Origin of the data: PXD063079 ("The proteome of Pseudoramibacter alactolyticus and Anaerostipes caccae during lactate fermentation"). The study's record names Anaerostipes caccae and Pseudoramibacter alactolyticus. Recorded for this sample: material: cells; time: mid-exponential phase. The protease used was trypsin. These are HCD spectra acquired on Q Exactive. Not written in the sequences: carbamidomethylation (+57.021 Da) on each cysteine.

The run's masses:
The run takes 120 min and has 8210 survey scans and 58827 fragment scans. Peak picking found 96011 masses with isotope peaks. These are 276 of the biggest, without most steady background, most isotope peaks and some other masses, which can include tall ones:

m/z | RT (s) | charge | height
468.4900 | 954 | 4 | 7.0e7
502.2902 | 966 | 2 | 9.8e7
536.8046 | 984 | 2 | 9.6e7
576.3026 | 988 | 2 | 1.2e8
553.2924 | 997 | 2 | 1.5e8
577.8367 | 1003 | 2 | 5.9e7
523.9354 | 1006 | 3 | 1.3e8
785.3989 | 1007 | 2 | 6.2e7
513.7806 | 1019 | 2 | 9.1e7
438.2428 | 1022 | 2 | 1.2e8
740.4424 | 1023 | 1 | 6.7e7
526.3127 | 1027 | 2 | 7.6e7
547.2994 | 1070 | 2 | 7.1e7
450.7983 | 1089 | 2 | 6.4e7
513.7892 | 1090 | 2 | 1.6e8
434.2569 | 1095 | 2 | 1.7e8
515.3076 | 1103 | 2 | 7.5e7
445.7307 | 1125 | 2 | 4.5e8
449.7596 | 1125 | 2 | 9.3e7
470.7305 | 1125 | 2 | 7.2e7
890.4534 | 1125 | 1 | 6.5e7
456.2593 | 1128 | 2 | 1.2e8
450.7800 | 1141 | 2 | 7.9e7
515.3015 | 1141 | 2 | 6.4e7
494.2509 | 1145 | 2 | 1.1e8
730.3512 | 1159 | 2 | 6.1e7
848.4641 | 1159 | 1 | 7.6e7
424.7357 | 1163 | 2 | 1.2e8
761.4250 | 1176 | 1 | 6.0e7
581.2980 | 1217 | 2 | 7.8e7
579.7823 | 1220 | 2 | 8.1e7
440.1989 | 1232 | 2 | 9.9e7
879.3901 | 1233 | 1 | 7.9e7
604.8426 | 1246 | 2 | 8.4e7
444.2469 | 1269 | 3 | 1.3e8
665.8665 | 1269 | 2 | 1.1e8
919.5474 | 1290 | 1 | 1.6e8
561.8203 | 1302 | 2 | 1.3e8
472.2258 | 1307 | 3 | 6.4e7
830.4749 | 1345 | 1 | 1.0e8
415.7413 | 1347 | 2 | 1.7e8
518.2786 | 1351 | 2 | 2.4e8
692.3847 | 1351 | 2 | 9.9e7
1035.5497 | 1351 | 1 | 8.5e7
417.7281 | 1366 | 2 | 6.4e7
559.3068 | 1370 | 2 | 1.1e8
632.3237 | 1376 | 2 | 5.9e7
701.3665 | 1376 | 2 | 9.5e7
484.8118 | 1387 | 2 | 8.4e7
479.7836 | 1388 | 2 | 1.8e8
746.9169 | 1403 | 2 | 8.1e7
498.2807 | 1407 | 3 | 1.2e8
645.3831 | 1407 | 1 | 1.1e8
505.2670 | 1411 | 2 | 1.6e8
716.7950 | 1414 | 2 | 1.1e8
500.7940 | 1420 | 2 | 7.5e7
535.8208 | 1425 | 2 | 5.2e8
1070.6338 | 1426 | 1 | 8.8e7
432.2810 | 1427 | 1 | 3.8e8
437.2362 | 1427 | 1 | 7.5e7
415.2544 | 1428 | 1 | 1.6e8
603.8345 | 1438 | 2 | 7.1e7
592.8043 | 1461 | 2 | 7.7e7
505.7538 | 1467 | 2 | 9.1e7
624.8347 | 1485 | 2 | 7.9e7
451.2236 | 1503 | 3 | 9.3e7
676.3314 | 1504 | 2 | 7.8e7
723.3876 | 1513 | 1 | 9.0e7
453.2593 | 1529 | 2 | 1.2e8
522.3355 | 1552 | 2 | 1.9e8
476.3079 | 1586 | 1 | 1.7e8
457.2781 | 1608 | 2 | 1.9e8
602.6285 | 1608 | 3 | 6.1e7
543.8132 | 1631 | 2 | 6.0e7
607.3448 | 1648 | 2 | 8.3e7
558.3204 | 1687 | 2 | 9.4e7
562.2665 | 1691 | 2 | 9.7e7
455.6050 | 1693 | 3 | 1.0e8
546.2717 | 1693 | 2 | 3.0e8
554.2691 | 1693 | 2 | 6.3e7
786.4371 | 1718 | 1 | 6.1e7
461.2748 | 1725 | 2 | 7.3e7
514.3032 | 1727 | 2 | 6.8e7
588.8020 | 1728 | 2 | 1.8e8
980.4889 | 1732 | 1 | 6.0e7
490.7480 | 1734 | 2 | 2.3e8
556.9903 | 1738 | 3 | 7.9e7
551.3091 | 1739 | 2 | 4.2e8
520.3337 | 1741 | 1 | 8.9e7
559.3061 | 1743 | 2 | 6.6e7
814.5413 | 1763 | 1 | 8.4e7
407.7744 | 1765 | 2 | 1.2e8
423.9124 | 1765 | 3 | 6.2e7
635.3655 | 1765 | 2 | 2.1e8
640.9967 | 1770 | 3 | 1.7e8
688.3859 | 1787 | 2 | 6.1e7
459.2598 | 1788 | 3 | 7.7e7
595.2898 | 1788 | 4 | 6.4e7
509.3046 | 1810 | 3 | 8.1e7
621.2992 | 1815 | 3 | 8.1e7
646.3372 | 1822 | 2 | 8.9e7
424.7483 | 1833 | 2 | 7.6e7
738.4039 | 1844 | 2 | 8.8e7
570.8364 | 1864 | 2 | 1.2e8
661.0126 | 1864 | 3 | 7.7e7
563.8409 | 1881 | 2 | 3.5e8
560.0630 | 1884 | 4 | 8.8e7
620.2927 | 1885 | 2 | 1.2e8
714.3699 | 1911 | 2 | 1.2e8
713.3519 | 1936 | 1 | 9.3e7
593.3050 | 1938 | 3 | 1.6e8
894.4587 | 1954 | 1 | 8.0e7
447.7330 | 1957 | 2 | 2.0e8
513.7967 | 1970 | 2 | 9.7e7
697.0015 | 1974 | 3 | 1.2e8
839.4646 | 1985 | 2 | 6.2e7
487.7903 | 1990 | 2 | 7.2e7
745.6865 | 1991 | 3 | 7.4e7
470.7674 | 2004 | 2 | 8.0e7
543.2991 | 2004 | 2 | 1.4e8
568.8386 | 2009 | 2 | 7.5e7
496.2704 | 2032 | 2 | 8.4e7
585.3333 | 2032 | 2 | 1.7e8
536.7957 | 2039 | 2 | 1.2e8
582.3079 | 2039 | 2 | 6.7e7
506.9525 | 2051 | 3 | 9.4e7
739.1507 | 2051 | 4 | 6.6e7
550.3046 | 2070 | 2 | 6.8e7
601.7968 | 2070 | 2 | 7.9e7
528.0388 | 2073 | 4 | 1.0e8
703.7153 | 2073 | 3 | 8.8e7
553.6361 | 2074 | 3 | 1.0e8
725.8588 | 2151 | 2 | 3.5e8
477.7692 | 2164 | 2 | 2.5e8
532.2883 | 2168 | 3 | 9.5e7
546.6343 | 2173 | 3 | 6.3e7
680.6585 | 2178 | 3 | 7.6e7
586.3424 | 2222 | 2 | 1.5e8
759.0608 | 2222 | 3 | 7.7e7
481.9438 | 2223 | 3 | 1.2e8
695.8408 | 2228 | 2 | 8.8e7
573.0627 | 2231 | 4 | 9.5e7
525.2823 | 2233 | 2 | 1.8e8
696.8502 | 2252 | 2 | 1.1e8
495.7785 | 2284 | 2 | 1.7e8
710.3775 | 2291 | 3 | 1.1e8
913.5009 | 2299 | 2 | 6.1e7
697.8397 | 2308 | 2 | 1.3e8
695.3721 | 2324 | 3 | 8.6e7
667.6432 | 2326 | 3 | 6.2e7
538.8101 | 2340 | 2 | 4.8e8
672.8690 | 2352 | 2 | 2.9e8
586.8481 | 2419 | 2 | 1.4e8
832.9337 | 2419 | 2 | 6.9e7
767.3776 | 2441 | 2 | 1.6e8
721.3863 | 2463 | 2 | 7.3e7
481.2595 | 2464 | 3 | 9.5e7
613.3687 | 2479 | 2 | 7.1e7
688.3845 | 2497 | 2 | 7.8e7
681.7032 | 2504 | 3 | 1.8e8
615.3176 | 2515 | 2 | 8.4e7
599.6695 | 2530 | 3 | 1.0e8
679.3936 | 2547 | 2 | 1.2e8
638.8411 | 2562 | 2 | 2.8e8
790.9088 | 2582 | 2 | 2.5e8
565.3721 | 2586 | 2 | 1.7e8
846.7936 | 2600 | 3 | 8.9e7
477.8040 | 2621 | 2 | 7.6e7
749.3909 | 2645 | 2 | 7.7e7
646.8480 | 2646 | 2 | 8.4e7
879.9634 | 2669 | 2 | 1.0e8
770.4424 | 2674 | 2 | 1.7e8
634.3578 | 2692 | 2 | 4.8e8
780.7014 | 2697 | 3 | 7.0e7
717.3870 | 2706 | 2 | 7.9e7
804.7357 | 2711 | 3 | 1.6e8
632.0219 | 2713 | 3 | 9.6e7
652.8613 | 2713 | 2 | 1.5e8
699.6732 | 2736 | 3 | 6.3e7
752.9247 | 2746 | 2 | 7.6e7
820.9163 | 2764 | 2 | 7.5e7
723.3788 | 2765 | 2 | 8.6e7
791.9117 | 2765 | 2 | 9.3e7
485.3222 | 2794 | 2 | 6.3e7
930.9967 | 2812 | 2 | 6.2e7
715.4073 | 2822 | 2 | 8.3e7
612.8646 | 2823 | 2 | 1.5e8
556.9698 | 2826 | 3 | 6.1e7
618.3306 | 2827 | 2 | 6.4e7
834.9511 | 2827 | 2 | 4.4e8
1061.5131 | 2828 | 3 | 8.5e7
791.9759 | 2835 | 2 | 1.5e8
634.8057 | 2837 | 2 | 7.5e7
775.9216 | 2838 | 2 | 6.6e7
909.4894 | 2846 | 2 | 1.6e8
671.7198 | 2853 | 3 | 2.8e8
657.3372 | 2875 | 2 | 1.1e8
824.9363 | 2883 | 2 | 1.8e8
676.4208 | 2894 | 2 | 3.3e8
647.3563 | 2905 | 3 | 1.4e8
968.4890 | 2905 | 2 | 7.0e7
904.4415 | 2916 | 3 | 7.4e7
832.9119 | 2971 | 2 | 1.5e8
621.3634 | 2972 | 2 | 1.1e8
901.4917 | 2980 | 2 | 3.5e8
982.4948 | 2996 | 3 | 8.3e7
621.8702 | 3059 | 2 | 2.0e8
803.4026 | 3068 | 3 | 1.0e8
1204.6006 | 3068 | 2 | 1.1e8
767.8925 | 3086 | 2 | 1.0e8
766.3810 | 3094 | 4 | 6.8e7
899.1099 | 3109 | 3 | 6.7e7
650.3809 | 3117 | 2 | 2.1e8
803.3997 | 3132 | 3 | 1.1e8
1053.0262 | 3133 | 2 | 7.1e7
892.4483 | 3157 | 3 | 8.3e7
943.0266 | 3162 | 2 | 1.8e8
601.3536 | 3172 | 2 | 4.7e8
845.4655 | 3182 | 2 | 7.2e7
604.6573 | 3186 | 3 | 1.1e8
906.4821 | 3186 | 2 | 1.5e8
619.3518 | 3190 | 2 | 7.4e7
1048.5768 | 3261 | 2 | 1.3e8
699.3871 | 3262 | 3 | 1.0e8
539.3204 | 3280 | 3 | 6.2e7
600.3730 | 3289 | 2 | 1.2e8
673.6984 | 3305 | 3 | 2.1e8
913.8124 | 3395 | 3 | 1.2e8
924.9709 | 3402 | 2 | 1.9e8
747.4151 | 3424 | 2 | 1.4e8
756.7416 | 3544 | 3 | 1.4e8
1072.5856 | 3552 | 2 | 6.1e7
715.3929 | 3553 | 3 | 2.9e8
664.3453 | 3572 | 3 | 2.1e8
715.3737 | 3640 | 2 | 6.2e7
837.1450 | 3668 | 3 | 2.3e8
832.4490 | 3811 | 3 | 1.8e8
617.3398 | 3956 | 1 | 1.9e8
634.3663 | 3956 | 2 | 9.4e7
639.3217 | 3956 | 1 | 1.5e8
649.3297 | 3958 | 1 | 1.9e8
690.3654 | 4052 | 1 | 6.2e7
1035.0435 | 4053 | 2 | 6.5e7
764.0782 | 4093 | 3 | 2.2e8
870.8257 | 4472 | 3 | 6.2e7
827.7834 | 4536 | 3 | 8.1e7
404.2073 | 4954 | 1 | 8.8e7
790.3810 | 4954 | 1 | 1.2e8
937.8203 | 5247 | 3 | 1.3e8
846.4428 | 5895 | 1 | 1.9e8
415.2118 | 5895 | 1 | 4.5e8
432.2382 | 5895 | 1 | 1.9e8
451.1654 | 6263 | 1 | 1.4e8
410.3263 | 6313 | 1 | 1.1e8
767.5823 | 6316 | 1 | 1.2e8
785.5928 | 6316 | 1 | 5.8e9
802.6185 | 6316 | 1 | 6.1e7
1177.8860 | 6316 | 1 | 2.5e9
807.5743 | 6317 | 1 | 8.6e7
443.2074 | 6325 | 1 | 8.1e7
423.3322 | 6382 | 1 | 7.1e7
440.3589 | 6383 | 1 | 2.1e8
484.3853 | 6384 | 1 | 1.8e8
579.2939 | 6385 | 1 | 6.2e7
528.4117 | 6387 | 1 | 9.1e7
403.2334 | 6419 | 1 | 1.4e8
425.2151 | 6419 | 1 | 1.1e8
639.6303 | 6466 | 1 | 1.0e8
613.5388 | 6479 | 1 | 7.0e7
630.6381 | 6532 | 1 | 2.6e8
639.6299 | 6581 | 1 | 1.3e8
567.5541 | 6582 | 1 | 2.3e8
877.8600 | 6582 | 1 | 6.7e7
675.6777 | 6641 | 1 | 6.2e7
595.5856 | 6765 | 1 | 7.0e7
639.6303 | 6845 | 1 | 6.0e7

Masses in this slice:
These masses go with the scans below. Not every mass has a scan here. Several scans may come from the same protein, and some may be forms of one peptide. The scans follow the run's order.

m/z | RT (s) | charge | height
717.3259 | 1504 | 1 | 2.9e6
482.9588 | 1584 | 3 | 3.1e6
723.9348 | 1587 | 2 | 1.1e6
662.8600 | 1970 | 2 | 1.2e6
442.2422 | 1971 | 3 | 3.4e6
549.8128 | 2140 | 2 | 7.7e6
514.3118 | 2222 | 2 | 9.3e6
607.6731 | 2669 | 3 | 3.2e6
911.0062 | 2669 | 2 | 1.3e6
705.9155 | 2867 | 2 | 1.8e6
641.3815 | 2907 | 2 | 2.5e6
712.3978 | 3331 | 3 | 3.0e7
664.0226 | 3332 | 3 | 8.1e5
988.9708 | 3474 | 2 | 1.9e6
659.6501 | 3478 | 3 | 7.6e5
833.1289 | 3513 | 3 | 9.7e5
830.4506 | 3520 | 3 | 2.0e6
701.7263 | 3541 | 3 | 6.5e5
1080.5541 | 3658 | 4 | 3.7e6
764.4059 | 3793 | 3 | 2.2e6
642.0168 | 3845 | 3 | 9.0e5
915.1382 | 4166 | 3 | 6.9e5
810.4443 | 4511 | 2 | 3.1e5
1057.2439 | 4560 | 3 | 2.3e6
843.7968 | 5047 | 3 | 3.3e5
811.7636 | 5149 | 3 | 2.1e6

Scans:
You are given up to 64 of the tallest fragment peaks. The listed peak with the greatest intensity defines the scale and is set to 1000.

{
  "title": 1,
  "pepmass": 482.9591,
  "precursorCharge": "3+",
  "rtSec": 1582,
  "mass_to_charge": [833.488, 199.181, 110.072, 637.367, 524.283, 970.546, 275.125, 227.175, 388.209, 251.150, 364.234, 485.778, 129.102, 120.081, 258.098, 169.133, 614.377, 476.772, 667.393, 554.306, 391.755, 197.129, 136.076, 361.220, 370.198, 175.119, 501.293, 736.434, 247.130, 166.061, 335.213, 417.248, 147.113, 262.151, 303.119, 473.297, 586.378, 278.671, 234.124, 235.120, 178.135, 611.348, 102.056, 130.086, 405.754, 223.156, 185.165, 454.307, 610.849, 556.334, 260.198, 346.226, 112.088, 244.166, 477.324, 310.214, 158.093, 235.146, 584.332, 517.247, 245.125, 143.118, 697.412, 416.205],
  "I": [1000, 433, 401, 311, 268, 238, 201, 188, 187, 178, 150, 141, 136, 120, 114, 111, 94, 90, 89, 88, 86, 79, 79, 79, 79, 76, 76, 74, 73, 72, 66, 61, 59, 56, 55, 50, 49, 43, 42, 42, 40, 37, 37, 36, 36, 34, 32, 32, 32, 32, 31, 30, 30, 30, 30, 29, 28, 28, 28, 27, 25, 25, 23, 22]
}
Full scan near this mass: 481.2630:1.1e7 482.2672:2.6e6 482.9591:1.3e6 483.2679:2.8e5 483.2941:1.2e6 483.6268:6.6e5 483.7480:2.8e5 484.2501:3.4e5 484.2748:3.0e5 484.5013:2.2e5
Peptide candidates:
1) ILIHHPVIYVSR (confidence 99%)
Peak labels:
immonium H: 110.072
immonium R-NH3: 112.088
immonium Y: 136.076
y1-NH3: 158.093
int. PV-CO: 169.133
y1: 175.119
int. PV: 197.129
a2: 199.181
int. IH-CO: 223.156
b2: 227.175
int. HP: 235.120
y2-NH3: 245.125
int. HH-CO: 247.130
int. IH: 251.150
y2: 262.151
int. HH: 275.125
int. PVI: 310.214
y3: 361.220
int. LIH: 364.234
int. IHH: 388.209
b7++: 405.754
y7++: 417.248
y8-H2O++: 476.772
y8++: 485.778
int. LIHH: 501.293
y4: 524.283
y9++: 554.306
a5: 586.378
y10++: 610.849
y10++ 13C: 611.348
b5: 614.377
y5: 637.367
y11++: 667.393
y6: 736.434
y7: 833.488
y8: 970.546

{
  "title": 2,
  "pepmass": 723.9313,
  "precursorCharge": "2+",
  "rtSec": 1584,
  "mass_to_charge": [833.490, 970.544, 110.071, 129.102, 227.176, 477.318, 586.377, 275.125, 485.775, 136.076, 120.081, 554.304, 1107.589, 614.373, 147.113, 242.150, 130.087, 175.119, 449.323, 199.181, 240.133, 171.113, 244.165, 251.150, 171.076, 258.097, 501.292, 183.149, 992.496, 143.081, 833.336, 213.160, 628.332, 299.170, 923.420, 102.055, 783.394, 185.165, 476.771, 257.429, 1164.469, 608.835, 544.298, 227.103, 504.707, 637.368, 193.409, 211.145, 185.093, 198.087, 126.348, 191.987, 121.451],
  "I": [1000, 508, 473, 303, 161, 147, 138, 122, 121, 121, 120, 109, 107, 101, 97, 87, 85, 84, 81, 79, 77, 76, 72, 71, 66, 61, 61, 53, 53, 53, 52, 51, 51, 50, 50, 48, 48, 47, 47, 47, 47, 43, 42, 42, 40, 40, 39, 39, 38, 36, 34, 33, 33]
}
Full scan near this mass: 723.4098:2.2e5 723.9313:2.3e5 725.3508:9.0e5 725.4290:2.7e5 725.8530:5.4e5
Same neutral mass as scan 1, in a different charge state and at about the same time. The peaks in common include scan 1's b2, b5, y1, y5, y7, y8, y8++ and y9++.
Peptide candidates:
1) ILIHHPVIYVSR (confidence 99%)
Peak labels:
immonium H: 110.071
immonium Y: 136.076
y1: 175.119
int. VI-CO: 185.165
a2: 199.181
int. VI: 213.160
b2: 227.176
int. IH: 251.150
int. HH: 275.125
a4: 449.323
y8-H2O++: 476.771
b4: 477.318
y8++: 485.775
int. LIHH: 501.292
y9++: 554.304
a5: 586.377
b5: 614.373
y5: 637.368
y7: 833.490
y8: 970.544
y9: 1107.589

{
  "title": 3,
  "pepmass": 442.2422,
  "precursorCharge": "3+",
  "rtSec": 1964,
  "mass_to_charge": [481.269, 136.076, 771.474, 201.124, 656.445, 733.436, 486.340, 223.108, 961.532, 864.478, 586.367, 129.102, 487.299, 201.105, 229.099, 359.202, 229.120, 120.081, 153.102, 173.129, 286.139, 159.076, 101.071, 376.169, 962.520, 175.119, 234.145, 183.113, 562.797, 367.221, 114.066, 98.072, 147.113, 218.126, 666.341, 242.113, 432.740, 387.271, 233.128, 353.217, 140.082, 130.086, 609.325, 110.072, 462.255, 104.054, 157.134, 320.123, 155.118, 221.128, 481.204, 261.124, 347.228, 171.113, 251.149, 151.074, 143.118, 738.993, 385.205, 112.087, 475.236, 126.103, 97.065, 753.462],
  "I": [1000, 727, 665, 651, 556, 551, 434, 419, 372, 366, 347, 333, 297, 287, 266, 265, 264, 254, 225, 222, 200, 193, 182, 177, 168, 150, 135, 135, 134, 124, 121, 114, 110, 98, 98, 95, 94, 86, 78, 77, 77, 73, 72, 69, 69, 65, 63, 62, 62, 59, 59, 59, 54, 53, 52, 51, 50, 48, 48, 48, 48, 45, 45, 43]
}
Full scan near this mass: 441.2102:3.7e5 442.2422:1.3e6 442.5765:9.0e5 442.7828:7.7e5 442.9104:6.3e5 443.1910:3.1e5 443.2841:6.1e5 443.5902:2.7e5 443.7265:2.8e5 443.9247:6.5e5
Peptide candidates:
1) LSYPMFVKPSR (confidence 99%)
Peak labels:
immonium M: 104.054
immonium R-NH3: 112.087
immonium F: 120.081
immonium Y: 136.076
a2: 173.129
y1: 175.119
b2-H2O: 183.113
int. PM-CO: 201.105
b2: 201.124
int. PM: 229.099
int. YP-CO: 233.128
int. YP: 261.124
y3: 359.202
y6++: 367.221
int. PMF: 376.169
y7++: 432.740
int. PMFV: 475.236
y8++: 481.269
y4: 487.299
y9++: 562.797
y5: 586.367
y6: 733.436
y7: 864.478
y8: 961.532

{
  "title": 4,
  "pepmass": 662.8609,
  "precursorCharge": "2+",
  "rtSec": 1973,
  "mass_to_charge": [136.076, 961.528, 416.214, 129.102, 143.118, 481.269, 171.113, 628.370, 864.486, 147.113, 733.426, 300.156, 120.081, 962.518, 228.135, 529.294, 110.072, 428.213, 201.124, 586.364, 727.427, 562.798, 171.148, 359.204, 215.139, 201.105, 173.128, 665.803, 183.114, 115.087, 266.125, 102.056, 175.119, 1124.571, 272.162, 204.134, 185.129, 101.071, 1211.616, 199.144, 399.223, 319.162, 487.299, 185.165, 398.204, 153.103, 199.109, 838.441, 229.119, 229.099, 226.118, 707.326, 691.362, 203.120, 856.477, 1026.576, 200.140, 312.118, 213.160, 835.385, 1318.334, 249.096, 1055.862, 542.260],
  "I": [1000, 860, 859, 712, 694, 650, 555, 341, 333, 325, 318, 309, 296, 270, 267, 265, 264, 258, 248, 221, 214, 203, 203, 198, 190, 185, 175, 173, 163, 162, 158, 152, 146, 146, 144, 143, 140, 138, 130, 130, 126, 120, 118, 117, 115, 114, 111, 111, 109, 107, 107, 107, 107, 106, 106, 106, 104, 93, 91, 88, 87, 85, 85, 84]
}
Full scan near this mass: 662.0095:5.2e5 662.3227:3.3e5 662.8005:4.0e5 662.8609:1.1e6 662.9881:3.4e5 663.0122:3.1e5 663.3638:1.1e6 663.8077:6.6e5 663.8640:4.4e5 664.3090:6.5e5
The same neutral mass as scan 3, in a different charge state and at about the same time. Recurring here: scan 3's y3, y4, y5, y6, y7, y8, y8++ and y9++.
Peptide candidates:
1) LSYPMFVKPSR (confidence 99%)
Peak labels:
immonium F: 120.081
immonium Y: 136.076
a2: 173.128
y1: 175.119
b2-H2O: 183.114
b2: 201.124
y3: 359.204
y8++: 481.269
y4: 487.299
y9++: 562.798
y5: 586.364
y6: 733.426
y7: 864.486
y8: 961.528
y9: 1124.571
y10: 1211.616

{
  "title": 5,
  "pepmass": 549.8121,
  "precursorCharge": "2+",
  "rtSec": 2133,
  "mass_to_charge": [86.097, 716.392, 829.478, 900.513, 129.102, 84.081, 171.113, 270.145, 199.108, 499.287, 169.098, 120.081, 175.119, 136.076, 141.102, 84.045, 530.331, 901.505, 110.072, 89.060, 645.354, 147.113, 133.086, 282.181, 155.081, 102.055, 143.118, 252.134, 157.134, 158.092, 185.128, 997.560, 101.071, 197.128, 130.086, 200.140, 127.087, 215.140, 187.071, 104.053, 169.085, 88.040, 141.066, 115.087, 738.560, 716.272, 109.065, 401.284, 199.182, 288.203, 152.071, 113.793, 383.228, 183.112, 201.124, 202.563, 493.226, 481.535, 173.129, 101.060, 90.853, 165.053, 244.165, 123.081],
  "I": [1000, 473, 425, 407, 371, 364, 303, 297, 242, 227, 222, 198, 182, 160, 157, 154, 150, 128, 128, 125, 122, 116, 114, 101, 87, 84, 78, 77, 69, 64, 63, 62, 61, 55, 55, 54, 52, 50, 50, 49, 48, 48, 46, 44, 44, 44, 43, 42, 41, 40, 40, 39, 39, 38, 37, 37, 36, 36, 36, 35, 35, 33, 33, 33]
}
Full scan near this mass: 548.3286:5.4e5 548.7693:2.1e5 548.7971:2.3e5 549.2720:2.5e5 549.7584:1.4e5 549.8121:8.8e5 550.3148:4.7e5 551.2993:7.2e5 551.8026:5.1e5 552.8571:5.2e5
Peptide candidates:
1) TPALADELIR (confidence 99%)
Peak labels:
immonium E-H2O: 84.045
immonium L/I: 86.097
immonium D: 88.040
immonium E: 102.055
int. PA-CO: 141.102
int. AL-CO: 157.134
y1-NH3: 158.092
int. PA: 169.098
a2: 171.113
y1: 175.119
int. AL: 185.128
int. AD: 187.071
b2: 199.108
b3-H2O: 252.134
b3: 270.145
int. PAL: 282.181
y2: 288.203
b4: 383.228
y3: 401.284
y9++: 499.287
y4: 530.331
y5: 645.354
y6: 716.392
y7: 829.478
y8: 900.513
y9: 997.560

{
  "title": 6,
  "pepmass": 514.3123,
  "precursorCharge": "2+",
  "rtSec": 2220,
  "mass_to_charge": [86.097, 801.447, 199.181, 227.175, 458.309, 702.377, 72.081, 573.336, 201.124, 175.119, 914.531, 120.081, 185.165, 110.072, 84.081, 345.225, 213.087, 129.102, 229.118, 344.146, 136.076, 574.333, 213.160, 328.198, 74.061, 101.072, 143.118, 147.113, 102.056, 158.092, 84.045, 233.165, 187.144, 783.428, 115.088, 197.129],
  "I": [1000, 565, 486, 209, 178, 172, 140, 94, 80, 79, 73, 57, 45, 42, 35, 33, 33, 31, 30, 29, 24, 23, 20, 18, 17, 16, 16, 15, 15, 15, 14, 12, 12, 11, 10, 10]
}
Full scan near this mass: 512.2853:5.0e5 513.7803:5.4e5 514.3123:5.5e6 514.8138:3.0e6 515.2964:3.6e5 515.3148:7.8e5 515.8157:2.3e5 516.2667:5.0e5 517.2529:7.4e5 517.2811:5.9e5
Peptide candidates:
1) IIVEDLGIR (confidence 99%)
Peak labels:
immonium V: 72.081
immonium E-H2O: 84.045
immonium L/I: 86.097
immonium E: 102.056
y1-NH3: 158.092
y1: 175.119
int. IV-CO: 185.165
a2: 199.181
int. VE-CO: 201.124
int. IV: 213.160
b2: 227.175
int. VE: 229.118
y3-NH3: 328.198
int. VED: 344.146
y3: 345.225
y4: 458.309
y5: 573.336
y6: 702.377
y7: 801.447
y8: 914.531

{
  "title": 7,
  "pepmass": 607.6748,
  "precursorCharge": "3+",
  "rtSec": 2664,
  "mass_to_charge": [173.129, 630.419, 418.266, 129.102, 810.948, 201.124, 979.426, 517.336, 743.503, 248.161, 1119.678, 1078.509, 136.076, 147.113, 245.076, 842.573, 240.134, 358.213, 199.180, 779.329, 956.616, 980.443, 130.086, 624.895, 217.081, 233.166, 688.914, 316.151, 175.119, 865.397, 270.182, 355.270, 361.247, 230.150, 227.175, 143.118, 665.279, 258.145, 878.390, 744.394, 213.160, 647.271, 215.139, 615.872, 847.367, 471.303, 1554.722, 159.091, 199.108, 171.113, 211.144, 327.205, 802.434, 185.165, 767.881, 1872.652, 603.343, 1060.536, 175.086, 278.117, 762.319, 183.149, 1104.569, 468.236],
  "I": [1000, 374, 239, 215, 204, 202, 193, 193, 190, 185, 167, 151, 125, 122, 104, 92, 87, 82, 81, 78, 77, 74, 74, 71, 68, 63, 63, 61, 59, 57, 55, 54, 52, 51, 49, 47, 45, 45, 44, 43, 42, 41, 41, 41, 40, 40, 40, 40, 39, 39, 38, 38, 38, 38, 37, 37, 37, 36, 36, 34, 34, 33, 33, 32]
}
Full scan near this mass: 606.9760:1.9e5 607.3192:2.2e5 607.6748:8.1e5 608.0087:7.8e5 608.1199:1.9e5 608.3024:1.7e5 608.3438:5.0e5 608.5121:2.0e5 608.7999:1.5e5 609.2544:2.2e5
Peptide candidates:
1) SLDEEKYNVILVGITK (confidence 99%)
Peak labels:
y1-H2O: 129.102
y1-NH3: 130.086
immonium Y: 136.076
int. GI-CO: 143.118
y1: 147.113
int. GI: 171.113
a2: 173.129
int. VI-CO: 185.165
int. IL-CO: 199.180
b2: 201.124
int. VI: 213.160
int. IT: 215.139
int. DE-CO: 217.081
int. IL: 227.175
y2-H2O: 230.150
int. EK-H2O: 240.134
int. DE: 245.076
y2: 248.161
int. EK: 258.145
int. LVG: 270.182
b3: 316.151
int. NVI: 327.205
y3: 361.247
y4: 418.266
y5: 517.336
y11-NH3++: 615.872
y6: 630.419
y12++: 688.914
y7: 743.503
y14-NH3++: 802.434
y14++: 810.948
y8: 842.573
b7: 865.397
y9: 956.616
b9: 1078.509
y10: 1119.678

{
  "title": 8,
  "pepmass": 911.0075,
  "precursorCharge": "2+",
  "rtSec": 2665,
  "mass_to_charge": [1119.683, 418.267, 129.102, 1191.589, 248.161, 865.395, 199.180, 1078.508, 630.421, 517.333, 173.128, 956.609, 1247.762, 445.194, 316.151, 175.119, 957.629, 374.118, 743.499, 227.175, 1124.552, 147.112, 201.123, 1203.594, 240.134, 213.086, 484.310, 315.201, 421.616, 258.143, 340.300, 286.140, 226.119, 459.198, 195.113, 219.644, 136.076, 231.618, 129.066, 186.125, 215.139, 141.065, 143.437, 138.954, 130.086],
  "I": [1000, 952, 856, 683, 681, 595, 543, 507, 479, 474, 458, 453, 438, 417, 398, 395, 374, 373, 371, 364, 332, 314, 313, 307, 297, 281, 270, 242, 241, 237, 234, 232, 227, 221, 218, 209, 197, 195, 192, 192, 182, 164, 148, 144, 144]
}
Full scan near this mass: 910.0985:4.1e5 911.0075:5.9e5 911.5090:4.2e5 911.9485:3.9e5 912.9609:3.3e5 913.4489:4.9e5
The same neutral mass as scan 7, in a different charge state and at about the same time. The peaks in common include scan 7's y1, y2, y4, y5, y6, y7, y9 and y10.
Peptide candidates:
1) SLDEEKYNVILVGITK (confidence 99%)
Peak labels:
y1-H2O: 129.102
y1-NH3: 130.086
immonium Y: 136.076
y1: 147.112
a2: 173.128
int. IL-CO: 199.180
b2: 201.123
int. IT: 215.139
int. IL: 227.175
int. EK-H2O: 240.134
y2: 248.161
int. EK: 258.143
b3: 316.151
int. DEE: 374.118
y4: 418.267
b4: 445.194
y5: 517.333
y6: 630.421
y7: 743.499
b7: 865.395
y9: 956.609
b9: 1078.508
y10: 1119.683
b10: 1191.589
y11: 1247.762

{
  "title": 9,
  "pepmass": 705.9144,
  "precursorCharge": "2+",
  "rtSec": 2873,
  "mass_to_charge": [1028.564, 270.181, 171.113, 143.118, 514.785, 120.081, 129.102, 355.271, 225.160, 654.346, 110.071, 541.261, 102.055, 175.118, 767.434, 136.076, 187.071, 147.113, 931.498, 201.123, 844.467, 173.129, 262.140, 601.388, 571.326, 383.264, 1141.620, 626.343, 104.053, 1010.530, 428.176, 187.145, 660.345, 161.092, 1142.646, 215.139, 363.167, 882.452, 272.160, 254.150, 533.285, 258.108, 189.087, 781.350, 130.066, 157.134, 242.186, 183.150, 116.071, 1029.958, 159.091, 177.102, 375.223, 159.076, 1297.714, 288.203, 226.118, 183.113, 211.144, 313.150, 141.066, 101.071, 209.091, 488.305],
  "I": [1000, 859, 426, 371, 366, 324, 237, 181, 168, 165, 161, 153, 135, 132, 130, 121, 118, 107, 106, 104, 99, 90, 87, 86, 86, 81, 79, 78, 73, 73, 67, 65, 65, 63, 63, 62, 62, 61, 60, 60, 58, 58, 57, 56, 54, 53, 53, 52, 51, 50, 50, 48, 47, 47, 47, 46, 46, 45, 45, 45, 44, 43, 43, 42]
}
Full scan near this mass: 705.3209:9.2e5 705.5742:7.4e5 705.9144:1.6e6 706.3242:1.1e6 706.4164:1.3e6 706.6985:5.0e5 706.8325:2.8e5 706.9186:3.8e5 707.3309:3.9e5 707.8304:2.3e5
Peptide candidates:
1) IGVLPSGADLIIDK (confidence 99%)
Peak labels:
y1-H2O: 129.102
a2: 143.118
y1: 147.113
int. AD-CO: 159.076
b2: 171.113
int. LP-CO: 183.150
int. AD: 187.071
int. LP: 211.144
a3: 242.186
y2: 262.140
b3: 270.181
int. PSGA: 313.150
a4: 355.271
y3: 375.223
b4: 383.264
int. PSGAD: 428.176
y4: 488.305
y10++: 514.785
int. PSGADL: 541.261
y11++: 571.326
y5: 601.388
y8: 844.467
y9: 931.498
y10: 1028.564
y13: 1297.714

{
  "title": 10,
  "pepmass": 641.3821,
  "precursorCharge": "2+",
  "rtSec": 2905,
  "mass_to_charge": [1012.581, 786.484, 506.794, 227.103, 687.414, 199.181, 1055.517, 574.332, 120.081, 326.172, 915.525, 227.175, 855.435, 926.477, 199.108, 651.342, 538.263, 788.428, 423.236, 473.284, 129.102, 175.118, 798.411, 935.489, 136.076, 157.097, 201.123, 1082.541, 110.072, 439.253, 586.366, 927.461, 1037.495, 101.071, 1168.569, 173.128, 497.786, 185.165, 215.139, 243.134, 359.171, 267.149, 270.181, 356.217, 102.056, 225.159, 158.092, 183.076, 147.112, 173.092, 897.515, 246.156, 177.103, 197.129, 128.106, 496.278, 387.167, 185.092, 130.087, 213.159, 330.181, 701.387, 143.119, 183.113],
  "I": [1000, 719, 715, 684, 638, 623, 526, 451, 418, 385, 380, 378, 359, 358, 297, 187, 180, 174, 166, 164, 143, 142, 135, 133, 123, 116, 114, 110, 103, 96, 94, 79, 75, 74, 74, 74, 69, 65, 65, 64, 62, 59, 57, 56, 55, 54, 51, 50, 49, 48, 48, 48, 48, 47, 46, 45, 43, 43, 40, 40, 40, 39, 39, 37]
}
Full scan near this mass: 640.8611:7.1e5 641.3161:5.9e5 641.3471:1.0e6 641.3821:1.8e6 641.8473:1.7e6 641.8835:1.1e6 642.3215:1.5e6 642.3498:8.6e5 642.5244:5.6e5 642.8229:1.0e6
Peptide candidates:
1) VGLPEVITNIAR (confidence 99%)
Peak labels:
immonium E: 102.056
a2: 129.102
b2: 157.097
y1-NH3: 158.092
y1: 175.118
int. VI-CO: 185.165
int. IT-H2O: 197.129
int. PE-CO: 199.108
int. VI: 213.159
int. IT: 215.139
int. PE: 227.103
y2: 246.156
b3: 270.181
int. PEV: 326.172
int. LPEV: 439.253
y4: 473.284
b5: 496.278
y9-H2O++: 497.786
y9++: 506.794
y5: 574.332
y6: 687.414
y7: 786.484
y8-H2O: 897.515
y8: 915.525
y9: 1012.581
Another precursor seems to contribute: LLEAGFIDTFR (2+), giving b2 227.175, b3 356.217, y3 423.236, y4 538.263, y5 651.342, y6 798.411, y7 855.435, y8 926.477, y9 1055.517

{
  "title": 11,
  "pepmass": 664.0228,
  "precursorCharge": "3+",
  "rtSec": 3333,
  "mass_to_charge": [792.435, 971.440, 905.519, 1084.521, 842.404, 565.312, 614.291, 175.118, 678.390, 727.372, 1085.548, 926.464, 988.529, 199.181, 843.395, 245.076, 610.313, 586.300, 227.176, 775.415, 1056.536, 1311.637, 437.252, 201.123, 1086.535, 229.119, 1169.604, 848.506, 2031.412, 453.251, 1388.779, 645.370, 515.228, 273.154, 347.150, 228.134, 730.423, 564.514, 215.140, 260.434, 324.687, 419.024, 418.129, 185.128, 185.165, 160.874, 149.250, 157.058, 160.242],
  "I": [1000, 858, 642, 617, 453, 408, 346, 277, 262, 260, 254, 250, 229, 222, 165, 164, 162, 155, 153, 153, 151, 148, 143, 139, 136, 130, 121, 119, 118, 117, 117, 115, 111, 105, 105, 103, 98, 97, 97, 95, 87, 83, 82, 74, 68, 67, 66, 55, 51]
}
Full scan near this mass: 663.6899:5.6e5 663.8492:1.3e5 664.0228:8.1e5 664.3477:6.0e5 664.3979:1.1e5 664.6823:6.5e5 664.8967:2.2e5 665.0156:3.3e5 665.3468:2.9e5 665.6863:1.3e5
Peptide candidates:
1) DRDQVIDELINIQYVR as its M+1 isotope (confidence 99%)
Peak labels:
y1: 175.118
int. LI-CO: 199.181
int. ID-CO: 201.123
int. LI: 227.176
int. QV: 228.134
int. ID: 229.119
int. DE: 245.076
y3: 437.252
b4: 515.228
y4: 565.312
b5: 614.291
y5: 678.390
b6: 727.372
y6-NH3: 775.415
y6: 792.435
b7: 842.404
y7: 905.519
b8: 971.440
a9: 1056.536
b9: 1084.521
b11: 1311.637

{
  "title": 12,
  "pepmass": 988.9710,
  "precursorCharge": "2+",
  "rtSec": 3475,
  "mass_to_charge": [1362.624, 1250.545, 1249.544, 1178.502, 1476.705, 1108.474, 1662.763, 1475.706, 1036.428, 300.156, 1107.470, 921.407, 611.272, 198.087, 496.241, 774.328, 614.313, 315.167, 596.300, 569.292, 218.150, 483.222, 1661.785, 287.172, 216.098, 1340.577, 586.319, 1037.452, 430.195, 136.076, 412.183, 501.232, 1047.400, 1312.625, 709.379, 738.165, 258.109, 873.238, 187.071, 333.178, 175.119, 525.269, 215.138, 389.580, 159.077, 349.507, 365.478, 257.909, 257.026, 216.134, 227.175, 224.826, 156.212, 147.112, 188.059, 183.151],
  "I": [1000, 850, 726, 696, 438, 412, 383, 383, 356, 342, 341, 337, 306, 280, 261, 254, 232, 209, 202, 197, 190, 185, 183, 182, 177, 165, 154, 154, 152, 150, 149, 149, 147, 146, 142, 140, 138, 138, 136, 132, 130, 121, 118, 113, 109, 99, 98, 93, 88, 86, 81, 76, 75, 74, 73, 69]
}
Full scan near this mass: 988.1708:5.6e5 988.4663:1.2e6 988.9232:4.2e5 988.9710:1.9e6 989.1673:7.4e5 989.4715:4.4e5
Peptide candidates:
1) ASGVGEILAAADFYDYDAK as its M+1 isotope (confidence 99%)
Peak labels:
immonium Y: 136.076
y1: 147.112
b2: 159.077
int. GE: 187.071
b3-H2O: 198.087
b3: 216.098
y2: 218.150
int. IL: 227.175
int. AAD: 258.109
a4: 287.172
int. GEI: 300.156
b4: 315.167
y3: 333.178
b6-H2O: 483.222
y4: 496.241
b6: 501.232
a7: 586.319
b7-H2O: 596.300
y5: 611.272
b7: 614.313
y6: 774.328
y7: 921.407
y8: 1036.428
y9: 1107.470
y9 13C: 1108.474
y10: 1178.502
y11: 1249.544
y11 13C: 1250.545
y12: 1362.624
y13: 1475.706
y13 13C: 1476.705
y15: 1661.785

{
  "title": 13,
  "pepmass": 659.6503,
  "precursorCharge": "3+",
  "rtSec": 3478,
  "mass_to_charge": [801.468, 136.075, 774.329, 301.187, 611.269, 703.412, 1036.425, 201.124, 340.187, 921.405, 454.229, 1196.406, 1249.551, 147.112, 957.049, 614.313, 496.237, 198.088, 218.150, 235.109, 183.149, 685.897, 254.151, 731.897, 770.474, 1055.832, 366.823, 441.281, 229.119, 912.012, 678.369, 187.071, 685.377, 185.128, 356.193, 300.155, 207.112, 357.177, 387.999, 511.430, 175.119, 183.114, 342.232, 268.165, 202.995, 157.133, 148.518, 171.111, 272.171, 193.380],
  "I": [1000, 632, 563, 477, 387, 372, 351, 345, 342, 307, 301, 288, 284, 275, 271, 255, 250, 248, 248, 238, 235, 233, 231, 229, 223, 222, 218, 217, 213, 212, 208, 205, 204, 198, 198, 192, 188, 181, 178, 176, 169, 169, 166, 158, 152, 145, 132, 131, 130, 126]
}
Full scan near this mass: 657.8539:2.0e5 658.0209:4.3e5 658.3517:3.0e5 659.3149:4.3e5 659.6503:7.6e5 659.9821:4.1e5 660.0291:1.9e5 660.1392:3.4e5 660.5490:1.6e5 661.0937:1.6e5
Peptide candidates:
1) ASGVGEILAAADFYDYDAK as its M+1 isotope (confidence 99%)
Peak labels:
immonium Y: 136.075
y1: 147.112
b3-H2O: 198.088
y2-NH3: 201.124
y2: 218.150
int. GEI: 300.155
y4: 496.237
y5: 611.269
b7: 614.313
y6: 774.329
y7: 921.405
y8: 1036.425
y11: 1249.551

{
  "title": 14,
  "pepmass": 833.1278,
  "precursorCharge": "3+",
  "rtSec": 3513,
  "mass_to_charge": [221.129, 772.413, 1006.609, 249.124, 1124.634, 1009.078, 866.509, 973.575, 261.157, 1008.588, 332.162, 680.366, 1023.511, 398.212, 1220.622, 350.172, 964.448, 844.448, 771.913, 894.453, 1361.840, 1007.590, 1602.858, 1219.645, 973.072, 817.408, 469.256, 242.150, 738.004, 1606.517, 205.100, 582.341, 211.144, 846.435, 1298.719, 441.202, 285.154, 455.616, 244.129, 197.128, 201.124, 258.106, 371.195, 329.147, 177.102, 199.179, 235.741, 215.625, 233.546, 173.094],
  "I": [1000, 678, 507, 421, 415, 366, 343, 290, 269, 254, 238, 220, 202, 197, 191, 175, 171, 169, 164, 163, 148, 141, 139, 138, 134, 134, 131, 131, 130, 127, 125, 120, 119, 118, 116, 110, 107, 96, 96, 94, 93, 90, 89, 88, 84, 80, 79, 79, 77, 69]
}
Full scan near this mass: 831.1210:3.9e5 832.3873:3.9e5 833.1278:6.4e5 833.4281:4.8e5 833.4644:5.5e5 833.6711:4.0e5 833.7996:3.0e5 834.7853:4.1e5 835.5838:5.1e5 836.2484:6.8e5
Peptide candidates:
1) TFTMANVIQELNKPTLIIAHNK as its M+1 isotope (confidence 99%)
Peak labels:
a2: 221.129
int. IQ: 242.150
y2-NH3: 244.129
b2: 249.124
y2: 261.157
b3-H2O: 332.162
b3: 350.172
int. IQE: 371.195
y3: 398.212
y4: 469.256
y5: 582.341
y15++: 866.509
y17++: 973.072
y17++ 13C: 973.575
y9: 1006.609
y18++: 1008.588
y20++: 1124.634
y12: 1361.840

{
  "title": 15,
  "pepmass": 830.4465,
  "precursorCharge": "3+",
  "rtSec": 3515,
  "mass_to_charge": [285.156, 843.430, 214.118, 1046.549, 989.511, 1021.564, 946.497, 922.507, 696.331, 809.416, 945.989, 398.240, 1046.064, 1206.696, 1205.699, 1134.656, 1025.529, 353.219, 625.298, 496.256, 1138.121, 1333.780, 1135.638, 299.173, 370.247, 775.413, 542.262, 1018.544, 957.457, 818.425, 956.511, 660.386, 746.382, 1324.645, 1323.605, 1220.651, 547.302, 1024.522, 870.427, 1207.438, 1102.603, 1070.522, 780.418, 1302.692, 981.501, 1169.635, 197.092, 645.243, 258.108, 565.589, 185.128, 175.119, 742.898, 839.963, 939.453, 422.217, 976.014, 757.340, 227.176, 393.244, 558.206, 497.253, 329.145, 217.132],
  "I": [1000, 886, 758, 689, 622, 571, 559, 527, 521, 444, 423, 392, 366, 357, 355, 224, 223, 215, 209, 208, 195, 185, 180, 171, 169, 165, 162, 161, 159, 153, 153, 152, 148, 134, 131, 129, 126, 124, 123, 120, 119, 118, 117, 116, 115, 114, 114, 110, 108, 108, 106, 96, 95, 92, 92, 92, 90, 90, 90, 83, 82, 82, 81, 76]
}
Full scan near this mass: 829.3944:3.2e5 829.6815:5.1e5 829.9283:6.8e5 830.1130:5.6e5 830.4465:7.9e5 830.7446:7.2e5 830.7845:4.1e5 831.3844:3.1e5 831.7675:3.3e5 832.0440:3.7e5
Peptide candidates:
1) VNAIISPDTEDKALVLLAEGTYR as its M+1 isotope (confidence 99%)
Peak labels:
y1: 175.119
int. AI: 185.128
b2-NH3: 197.092
b2: 214.118
int. II: 227.176
int. AEG: 258.108
b3: 285.156
int. NAI: 299.173
a4: 370.247
b4: 398.240
y4: 496.256
int. PDTED: 558.206
y5: 625.298
y6: 696.331
b15-NH3++: 775.413
y14-H2O++: 780.418
y7: 809.416
y15++: 839.963
y8: 922.507
y17++: 945.989
y17++ 13C: 946.497
y18++: 989.511
y9: 1021.564
y19++: 1046.064
y20++: 1102.603
y10: 1134.656
y21++: 1138.121
y11: 1205.699
y11 13C: 1206.696
y12: 1333.780

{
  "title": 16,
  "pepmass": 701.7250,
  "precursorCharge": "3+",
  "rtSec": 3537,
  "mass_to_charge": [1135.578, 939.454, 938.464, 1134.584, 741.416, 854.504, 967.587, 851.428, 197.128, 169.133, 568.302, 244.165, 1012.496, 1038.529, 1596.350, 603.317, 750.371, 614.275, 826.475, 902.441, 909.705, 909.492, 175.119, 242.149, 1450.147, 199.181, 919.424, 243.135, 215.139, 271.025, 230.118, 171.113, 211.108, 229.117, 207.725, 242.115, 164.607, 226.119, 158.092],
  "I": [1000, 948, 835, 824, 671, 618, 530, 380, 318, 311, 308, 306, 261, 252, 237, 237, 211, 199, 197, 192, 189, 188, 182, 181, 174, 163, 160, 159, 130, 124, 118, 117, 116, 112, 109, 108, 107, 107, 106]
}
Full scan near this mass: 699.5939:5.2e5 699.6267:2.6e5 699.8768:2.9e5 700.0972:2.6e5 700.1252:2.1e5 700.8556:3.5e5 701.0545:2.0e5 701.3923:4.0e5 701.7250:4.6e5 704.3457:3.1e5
Peptide candidates:
1) VKGDVLEILPVSTFEEAVR as its M+2 isotope (confidence 90%)
Peak labels:
y1-NH3: 158.092
int. PV-CO: 169.133
int. AV: 171.113
y1: 175.119
int. PV: 197.128
int. LE-CO: 215.139
int. LE: 243.135
y5: 603.317
b7: 741.416
y6: 750.371
y7: 851.428
b8: 854.504
y8: 938.464
b9: 967.587
y10: 1134.584
y10 13C: 1135.578

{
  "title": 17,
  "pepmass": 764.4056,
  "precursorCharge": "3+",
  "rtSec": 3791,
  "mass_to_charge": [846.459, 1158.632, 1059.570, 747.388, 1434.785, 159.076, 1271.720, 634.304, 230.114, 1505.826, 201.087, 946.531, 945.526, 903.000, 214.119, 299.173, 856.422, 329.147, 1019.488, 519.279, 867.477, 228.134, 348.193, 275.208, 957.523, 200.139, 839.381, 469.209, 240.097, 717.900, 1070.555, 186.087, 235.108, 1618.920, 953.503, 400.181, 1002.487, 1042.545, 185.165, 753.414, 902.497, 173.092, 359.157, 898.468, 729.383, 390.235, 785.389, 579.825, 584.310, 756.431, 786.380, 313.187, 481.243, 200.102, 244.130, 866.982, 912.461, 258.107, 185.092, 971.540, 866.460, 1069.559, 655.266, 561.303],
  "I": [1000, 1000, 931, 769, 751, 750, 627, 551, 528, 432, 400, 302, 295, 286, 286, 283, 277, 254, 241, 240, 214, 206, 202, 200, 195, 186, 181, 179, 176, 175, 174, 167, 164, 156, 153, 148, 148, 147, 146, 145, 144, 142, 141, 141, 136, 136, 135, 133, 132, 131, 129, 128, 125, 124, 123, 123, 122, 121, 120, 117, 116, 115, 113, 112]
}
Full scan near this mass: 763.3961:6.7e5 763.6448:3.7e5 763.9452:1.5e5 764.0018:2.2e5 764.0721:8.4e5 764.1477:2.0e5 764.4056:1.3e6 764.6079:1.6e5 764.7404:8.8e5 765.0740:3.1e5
Peptide candidates:
1) SAAEQANLAYIVNVVIDEDKK as its M+1 isotope (confidence 99%)
Peak labels:
b2: 159.076
int. AE-CO: 173.092
int. AN: 186.087
int. QA: 200.102
int. NL-CO: 200.139
int. AE: 201.087
int. VN: 214.119
int. NL: 228.134
b3: 230.114
int. AY: 235.108
int. EQ-H2O: 240.097
int. DK: 244.130
int. EQ: 258.107
y2: 275.208
int. ANL: 299.173
int. VNV: 313.187
int. AEQ: 329.147
int. LAY: 348.193
b4: 359.157
y3: 390.235
int. AAEQ: 400.181
b5-H2O: 469.209
y4: 519.279
y10++: 579.825
y5: 634.304
b7-NH3: 655.266
y12++: 717.900
y6-H2O: 729.383
y6: 747.388
y13++: 753.414
b8: 785.389
b9-NH3: 839.381
y7: 846.459
b9: 856.422
y15++: 866.982
y15++ 13C: 867.477
y16++: 902.497
y16++ 13C: 903.000
y8: 945.526
y8 13C: 946.531
y17-H2O++: 957.523
b10: 1019.488
y9-NH3: 1042.545
y9: 1059.570
y10: 1158.632
y11: 1271.720
y12: 1434.785
y13: 1505.826
y14: 1618.920

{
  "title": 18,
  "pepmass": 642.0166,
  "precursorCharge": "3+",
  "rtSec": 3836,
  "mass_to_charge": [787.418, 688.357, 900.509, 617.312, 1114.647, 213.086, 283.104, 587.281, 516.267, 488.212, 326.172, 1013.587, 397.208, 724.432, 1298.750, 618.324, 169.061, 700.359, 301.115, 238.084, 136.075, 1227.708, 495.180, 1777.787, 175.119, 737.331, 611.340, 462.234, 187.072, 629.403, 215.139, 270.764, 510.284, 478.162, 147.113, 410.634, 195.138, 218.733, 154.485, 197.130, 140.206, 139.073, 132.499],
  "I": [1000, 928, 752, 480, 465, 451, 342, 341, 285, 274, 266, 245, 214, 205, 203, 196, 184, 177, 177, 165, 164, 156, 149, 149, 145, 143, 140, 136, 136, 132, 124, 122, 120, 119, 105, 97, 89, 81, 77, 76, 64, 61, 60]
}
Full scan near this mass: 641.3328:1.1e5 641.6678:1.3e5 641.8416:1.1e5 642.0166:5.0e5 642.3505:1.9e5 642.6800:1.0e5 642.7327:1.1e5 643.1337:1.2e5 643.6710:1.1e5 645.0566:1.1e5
Peptide candidates:
1) EGNPDIAITLLVATGFHR (confidence 99%)
Peak labels:
b2-H2O: 169.061
y1: 175.119
b2: 187.072
int. IT-H2O: 197.130
int. PD: 213.086
int. IT: 215.139
b3-H2O: 283.104
b3: 301.115
int. PDI: 326.172
int. PDIA: 397.208
b5-H2O: 495.180
y4: 516.267
int. PDIAIT: 611.340
y5: 617.312
y6: 688.357
y7: 787.418
y8: 900.509
y9: 1013.587
y10: 1114.647
y11: 1227.708
y12: 1298.750

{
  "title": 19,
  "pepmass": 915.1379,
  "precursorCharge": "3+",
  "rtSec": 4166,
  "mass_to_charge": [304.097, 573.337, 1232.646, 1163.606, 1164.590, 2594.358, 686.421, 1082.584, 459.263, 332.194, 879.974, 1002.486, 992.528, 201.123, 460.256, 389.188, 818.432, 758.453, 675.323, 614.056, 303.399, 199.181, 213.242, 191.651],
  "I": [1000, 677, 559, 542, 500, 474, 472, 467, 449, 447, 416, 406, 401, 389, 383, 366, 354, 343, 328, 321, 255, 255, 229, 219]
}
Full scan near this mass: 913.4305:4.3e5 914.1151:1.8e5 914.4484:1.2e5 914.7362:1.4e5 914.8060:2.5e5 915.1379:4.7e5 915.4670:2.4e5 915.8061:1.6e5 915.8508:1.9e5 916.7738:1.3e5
Peptide candidates:
1) GMDIYYQLGLDKLDCSIAIIQNAK as its M+1 isotope (confidence 90%)
Peak labels:
y2-NH3: 201.123
b3: 304.097
y3: 332.194
y4: 460.256
y5: 573.337
y6: 686.421
y16++: 879.974
y20++: 1163.606
y11: 1232.646

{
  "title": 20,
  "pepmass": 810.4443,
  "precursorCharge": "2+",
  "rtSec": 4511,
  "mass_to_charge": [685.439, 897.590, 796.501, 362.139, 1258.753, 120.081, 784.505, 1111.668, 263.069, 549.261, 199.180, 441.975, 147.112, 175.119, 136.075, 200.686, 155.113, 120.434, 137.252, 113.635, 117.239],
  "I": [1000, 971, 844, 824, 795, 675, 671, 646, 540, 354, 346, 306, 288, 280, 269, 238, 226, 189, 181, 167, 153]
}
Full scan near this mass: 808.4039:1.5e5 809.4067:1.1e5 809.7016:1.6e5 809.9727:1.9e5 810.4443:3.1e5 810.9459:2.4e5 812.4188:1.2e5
Peptide candidates:
1) M(ox)DVFDVLVGINLLR (confidence 99%)
Peak labels:
immonium F: 120.081
y1: 175.119
b2: 263.069
b3: 362.139
y6: 685.439
y7: 784.505
y8: 897.590
y11: 1258.753

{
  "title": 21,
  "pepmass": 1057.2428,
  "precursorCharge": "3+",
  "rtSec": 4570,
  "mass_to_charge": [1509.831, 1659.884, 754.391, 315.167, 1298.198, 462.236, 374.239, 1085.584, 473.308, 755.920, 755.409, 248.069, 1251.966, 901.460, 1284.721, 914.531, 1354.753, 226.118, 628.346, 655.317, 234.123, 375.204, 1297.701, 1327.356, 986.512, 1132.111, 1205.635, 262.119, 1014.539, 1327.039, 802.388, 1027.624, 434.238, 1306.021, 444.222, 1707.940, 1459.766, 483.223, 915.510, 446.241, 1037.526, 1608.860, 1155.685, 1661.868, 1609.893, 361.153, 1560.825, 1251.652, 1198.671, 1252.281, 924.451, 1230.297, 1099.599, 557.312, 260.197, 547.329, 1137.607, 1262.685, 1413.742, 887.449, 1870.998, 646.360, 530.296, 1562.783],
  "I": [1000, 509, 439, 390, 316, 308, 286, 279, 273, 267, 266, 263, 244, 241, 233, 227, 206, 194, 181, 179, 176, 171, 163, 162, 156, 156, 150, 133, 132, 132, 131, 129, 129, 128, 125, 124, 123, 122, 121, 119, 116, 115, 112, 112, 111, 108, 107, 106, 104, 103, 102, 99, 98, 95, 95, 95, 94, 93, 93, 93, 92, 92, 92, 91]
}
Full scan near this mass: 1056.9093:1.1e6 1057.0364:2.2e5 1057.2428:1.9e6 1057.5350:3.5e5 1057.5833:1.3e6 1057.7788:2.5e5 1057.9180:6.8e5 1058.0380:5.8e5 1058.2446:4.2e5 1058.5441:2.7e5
Peptide candidates:
1) SINFLAIFPASHYVVPQEQIEQAIVNIK as its M+1 isotope (confidence 99%)
Peak labels:
int. PQ: 226.118
int. NF-CO: 234.123
y2: 260.197
int. NF: 262.119
b3: 315.167
y3: 374.239
int. INF: 375.204
a4: 434.238
b4-H2O: 444.222
int. NFLA: 446.241
b4: 462.236
y4: 473.308
int. PQEQ: 483.223
b5-H2O: 557.312
b6-H2O: 628.346
b6: 646.360
int. PASHYV: 655.317
y13++: 755.409
y8: 914.531
y9: 1027.624
y20++: 1132.111
y10: 1155.685
y21++: 1205.635
y11: 1284.721
y23++: 1297.701
y23++ 13C: 1298.198
y13: 1509.831
b14: 1560.825
b15: 1659.884
y15: 1707.940
y16: 1870.998

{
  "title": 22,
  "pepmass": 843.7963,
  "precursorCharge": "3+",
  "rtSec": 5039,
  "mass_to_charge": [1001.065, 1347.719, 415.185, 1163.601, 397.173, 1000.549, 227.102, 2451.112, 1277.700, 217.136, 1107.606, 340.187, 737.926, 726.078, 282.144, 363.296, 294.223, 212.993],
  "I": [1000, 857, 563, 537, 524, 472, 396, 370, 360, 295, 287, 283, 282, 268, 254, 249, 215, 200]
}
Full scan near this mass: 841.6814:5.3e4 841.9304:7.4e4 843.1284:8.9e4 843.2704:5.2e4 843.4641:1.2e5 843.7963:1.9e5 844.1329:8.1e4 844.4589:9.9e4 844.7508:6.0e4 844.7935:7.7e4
Peptide candidates:
1) EGLDIPEITLVAILDADKEGFLR as its M+2 isotope (confidence 60%)
Peak labels:
int. PE: 227.102
b3-H2O: 282.144
int. IPE: 340.187
b4-H2O: 397.173
b4: 415.185
y18++: 1000.549
y10: 1163.601
y12: 1347.719

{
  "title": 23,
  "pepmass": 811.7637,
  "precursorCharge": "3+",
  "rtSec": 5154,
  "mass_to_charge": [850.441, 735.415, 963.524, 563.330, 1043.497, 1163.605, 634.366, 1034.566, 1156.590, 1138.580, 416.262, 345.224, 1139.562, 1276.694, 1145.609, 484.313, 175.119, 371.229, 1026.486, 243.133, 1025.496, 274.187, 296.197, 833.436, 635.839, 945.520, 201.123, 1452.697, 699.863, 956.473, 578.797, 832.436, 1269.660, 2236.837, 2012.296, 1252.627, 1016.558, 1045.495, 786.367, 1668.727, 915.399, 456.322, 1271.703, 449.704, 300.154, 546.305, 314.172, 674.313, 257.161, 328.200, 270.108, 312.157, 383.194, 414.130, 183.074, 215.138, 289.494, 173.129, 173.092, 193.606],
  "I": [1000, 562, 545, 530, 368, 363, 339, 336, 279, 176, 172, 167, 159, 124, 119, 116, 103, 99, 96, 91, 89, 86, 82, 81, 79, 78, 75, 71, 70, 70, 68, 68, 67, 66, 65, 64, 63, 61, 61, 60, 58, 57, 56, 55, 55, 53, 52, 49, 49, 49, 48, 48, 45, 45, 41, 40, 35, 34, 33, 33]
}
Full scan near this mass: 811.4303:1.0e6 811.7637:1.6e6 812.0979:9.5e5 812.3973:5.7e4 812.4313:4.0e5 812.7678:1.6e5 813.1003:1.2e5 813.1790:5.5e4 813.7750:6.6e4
Peptide candidates: unassigned

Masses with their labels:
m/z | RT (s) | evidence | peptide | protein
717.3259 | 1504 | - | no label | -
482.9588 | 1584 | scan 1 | ILIHHPVIYVSR | Uncharacterized protein (E6MHQ0)
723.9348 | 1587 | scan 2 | ILIHHPVIYVSR | Uncharacterized protein (E6MHQ0)
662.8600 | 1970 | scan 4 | LSYPMFVKPSR | ddl
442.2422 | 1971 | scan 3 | LSYPMFVKPSR | ddl
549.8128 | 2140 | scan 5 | TPALADELIR | ddl
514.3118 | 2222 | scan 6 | IIVEDLGIR | ddl
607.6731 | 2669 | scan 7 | SLDEEKYNVILVGITK | ddl
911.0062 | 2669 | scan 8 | SLDEEKYNVILVGITK | ddl
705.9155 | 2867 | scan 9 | IGVLPSGADLIIDK | Uncharacterized protein (E6MHQ0)
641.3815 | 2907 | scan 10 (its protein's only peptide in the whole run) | VGLPEVITNIAR | pyrI (rests on one peptide)
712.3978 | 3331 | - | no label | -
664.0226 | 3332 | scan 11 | DRDQVIDELINIQYVR as its M+1 isotope | uvrB
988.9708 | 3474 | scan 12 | ASGVGEILAAADFYDYDAK as its M+1 isotope | ddl
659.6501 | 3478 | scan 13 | ASGVGEILAAADFYDYDAK as its M+1 isotope | ddl
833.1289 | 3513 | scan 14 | TFTMANVIQELNKPTLIIAHNK as its M+1 isotope | uvrB
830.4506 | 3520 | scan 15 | VNAIISPDTEDKALVLLAEGTYR as its M+1 isotope | ddl
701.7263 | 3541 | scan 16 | VKGDVLEILPVSTFEEAVR as its M+2 isotope | uvrB
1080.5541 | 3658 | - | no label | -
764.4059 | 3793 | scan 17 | SAAEQANLAYIVNVVIDEDKK as its M+1 isotope | Uncharacterized protein (E6MHQ0)
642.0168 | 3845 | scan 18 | EGNPDIAITLLVATGFHR | Uncharacterized protein (E6MHQ0)
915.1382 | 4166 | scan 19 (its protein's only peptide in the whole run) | GMDIYYQLGLDKLDCSIAIIQNAK as its M+1 isotope | pyrI (rests on one peptide)
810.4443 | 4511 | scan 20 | M(ox)DVFDVLVGINLLR | uvrB
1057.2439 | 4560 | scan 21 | SINFLAIFPASHYVVPQEQIEQAIVNIK as its M+1 isotope | uvrB
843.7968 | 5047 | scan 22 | EGLDIPEITLVAILDADKEGFLR as its M+2 isotope (uncertain) | uvrB, if the peptide is right
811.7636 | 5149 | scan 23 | no label | -

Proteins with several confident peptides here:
- Scans 1, 2, 9, 17 and 18: 4 peptides of Uncharacterized protein (HMP0721_1535, E6MHQ0, Pseudoramibacter alactolyticus). These scans cover residues 91-108, 143-156, 225-245 and 365-376 of its 426 residues.
- Scans 3, 4, 5, 6, 7, 8, 12, 13 and 15: 6 peptides of D-alanine--D-alanine ligase (ddl, B0MEK8, Anaerostipes caccae). These scans cover residues 29-44, 67-89, 140-148, 174-184, 237-255 and 334-343 of its 350 residues.
- Scans 10 and 19: 2 peptides of Aspartate carbamoyltransferase regulatory chain, allosteric domain protein (pyrI, B0MCP4, Anaerostipes caccae). These scans cover residues 20-43 and 89-100 of its 140 residues.
- Scans 11, 14, 16, 20 and 21: 5 peptides of UvrABC system protein B (uvrB, B0MH30, Anaerostipes caccae). These scans cover residues 65-86, 187-202, 214-232, 256-283 and 512-525 of its 681 residues. Scan 22 may belong here too.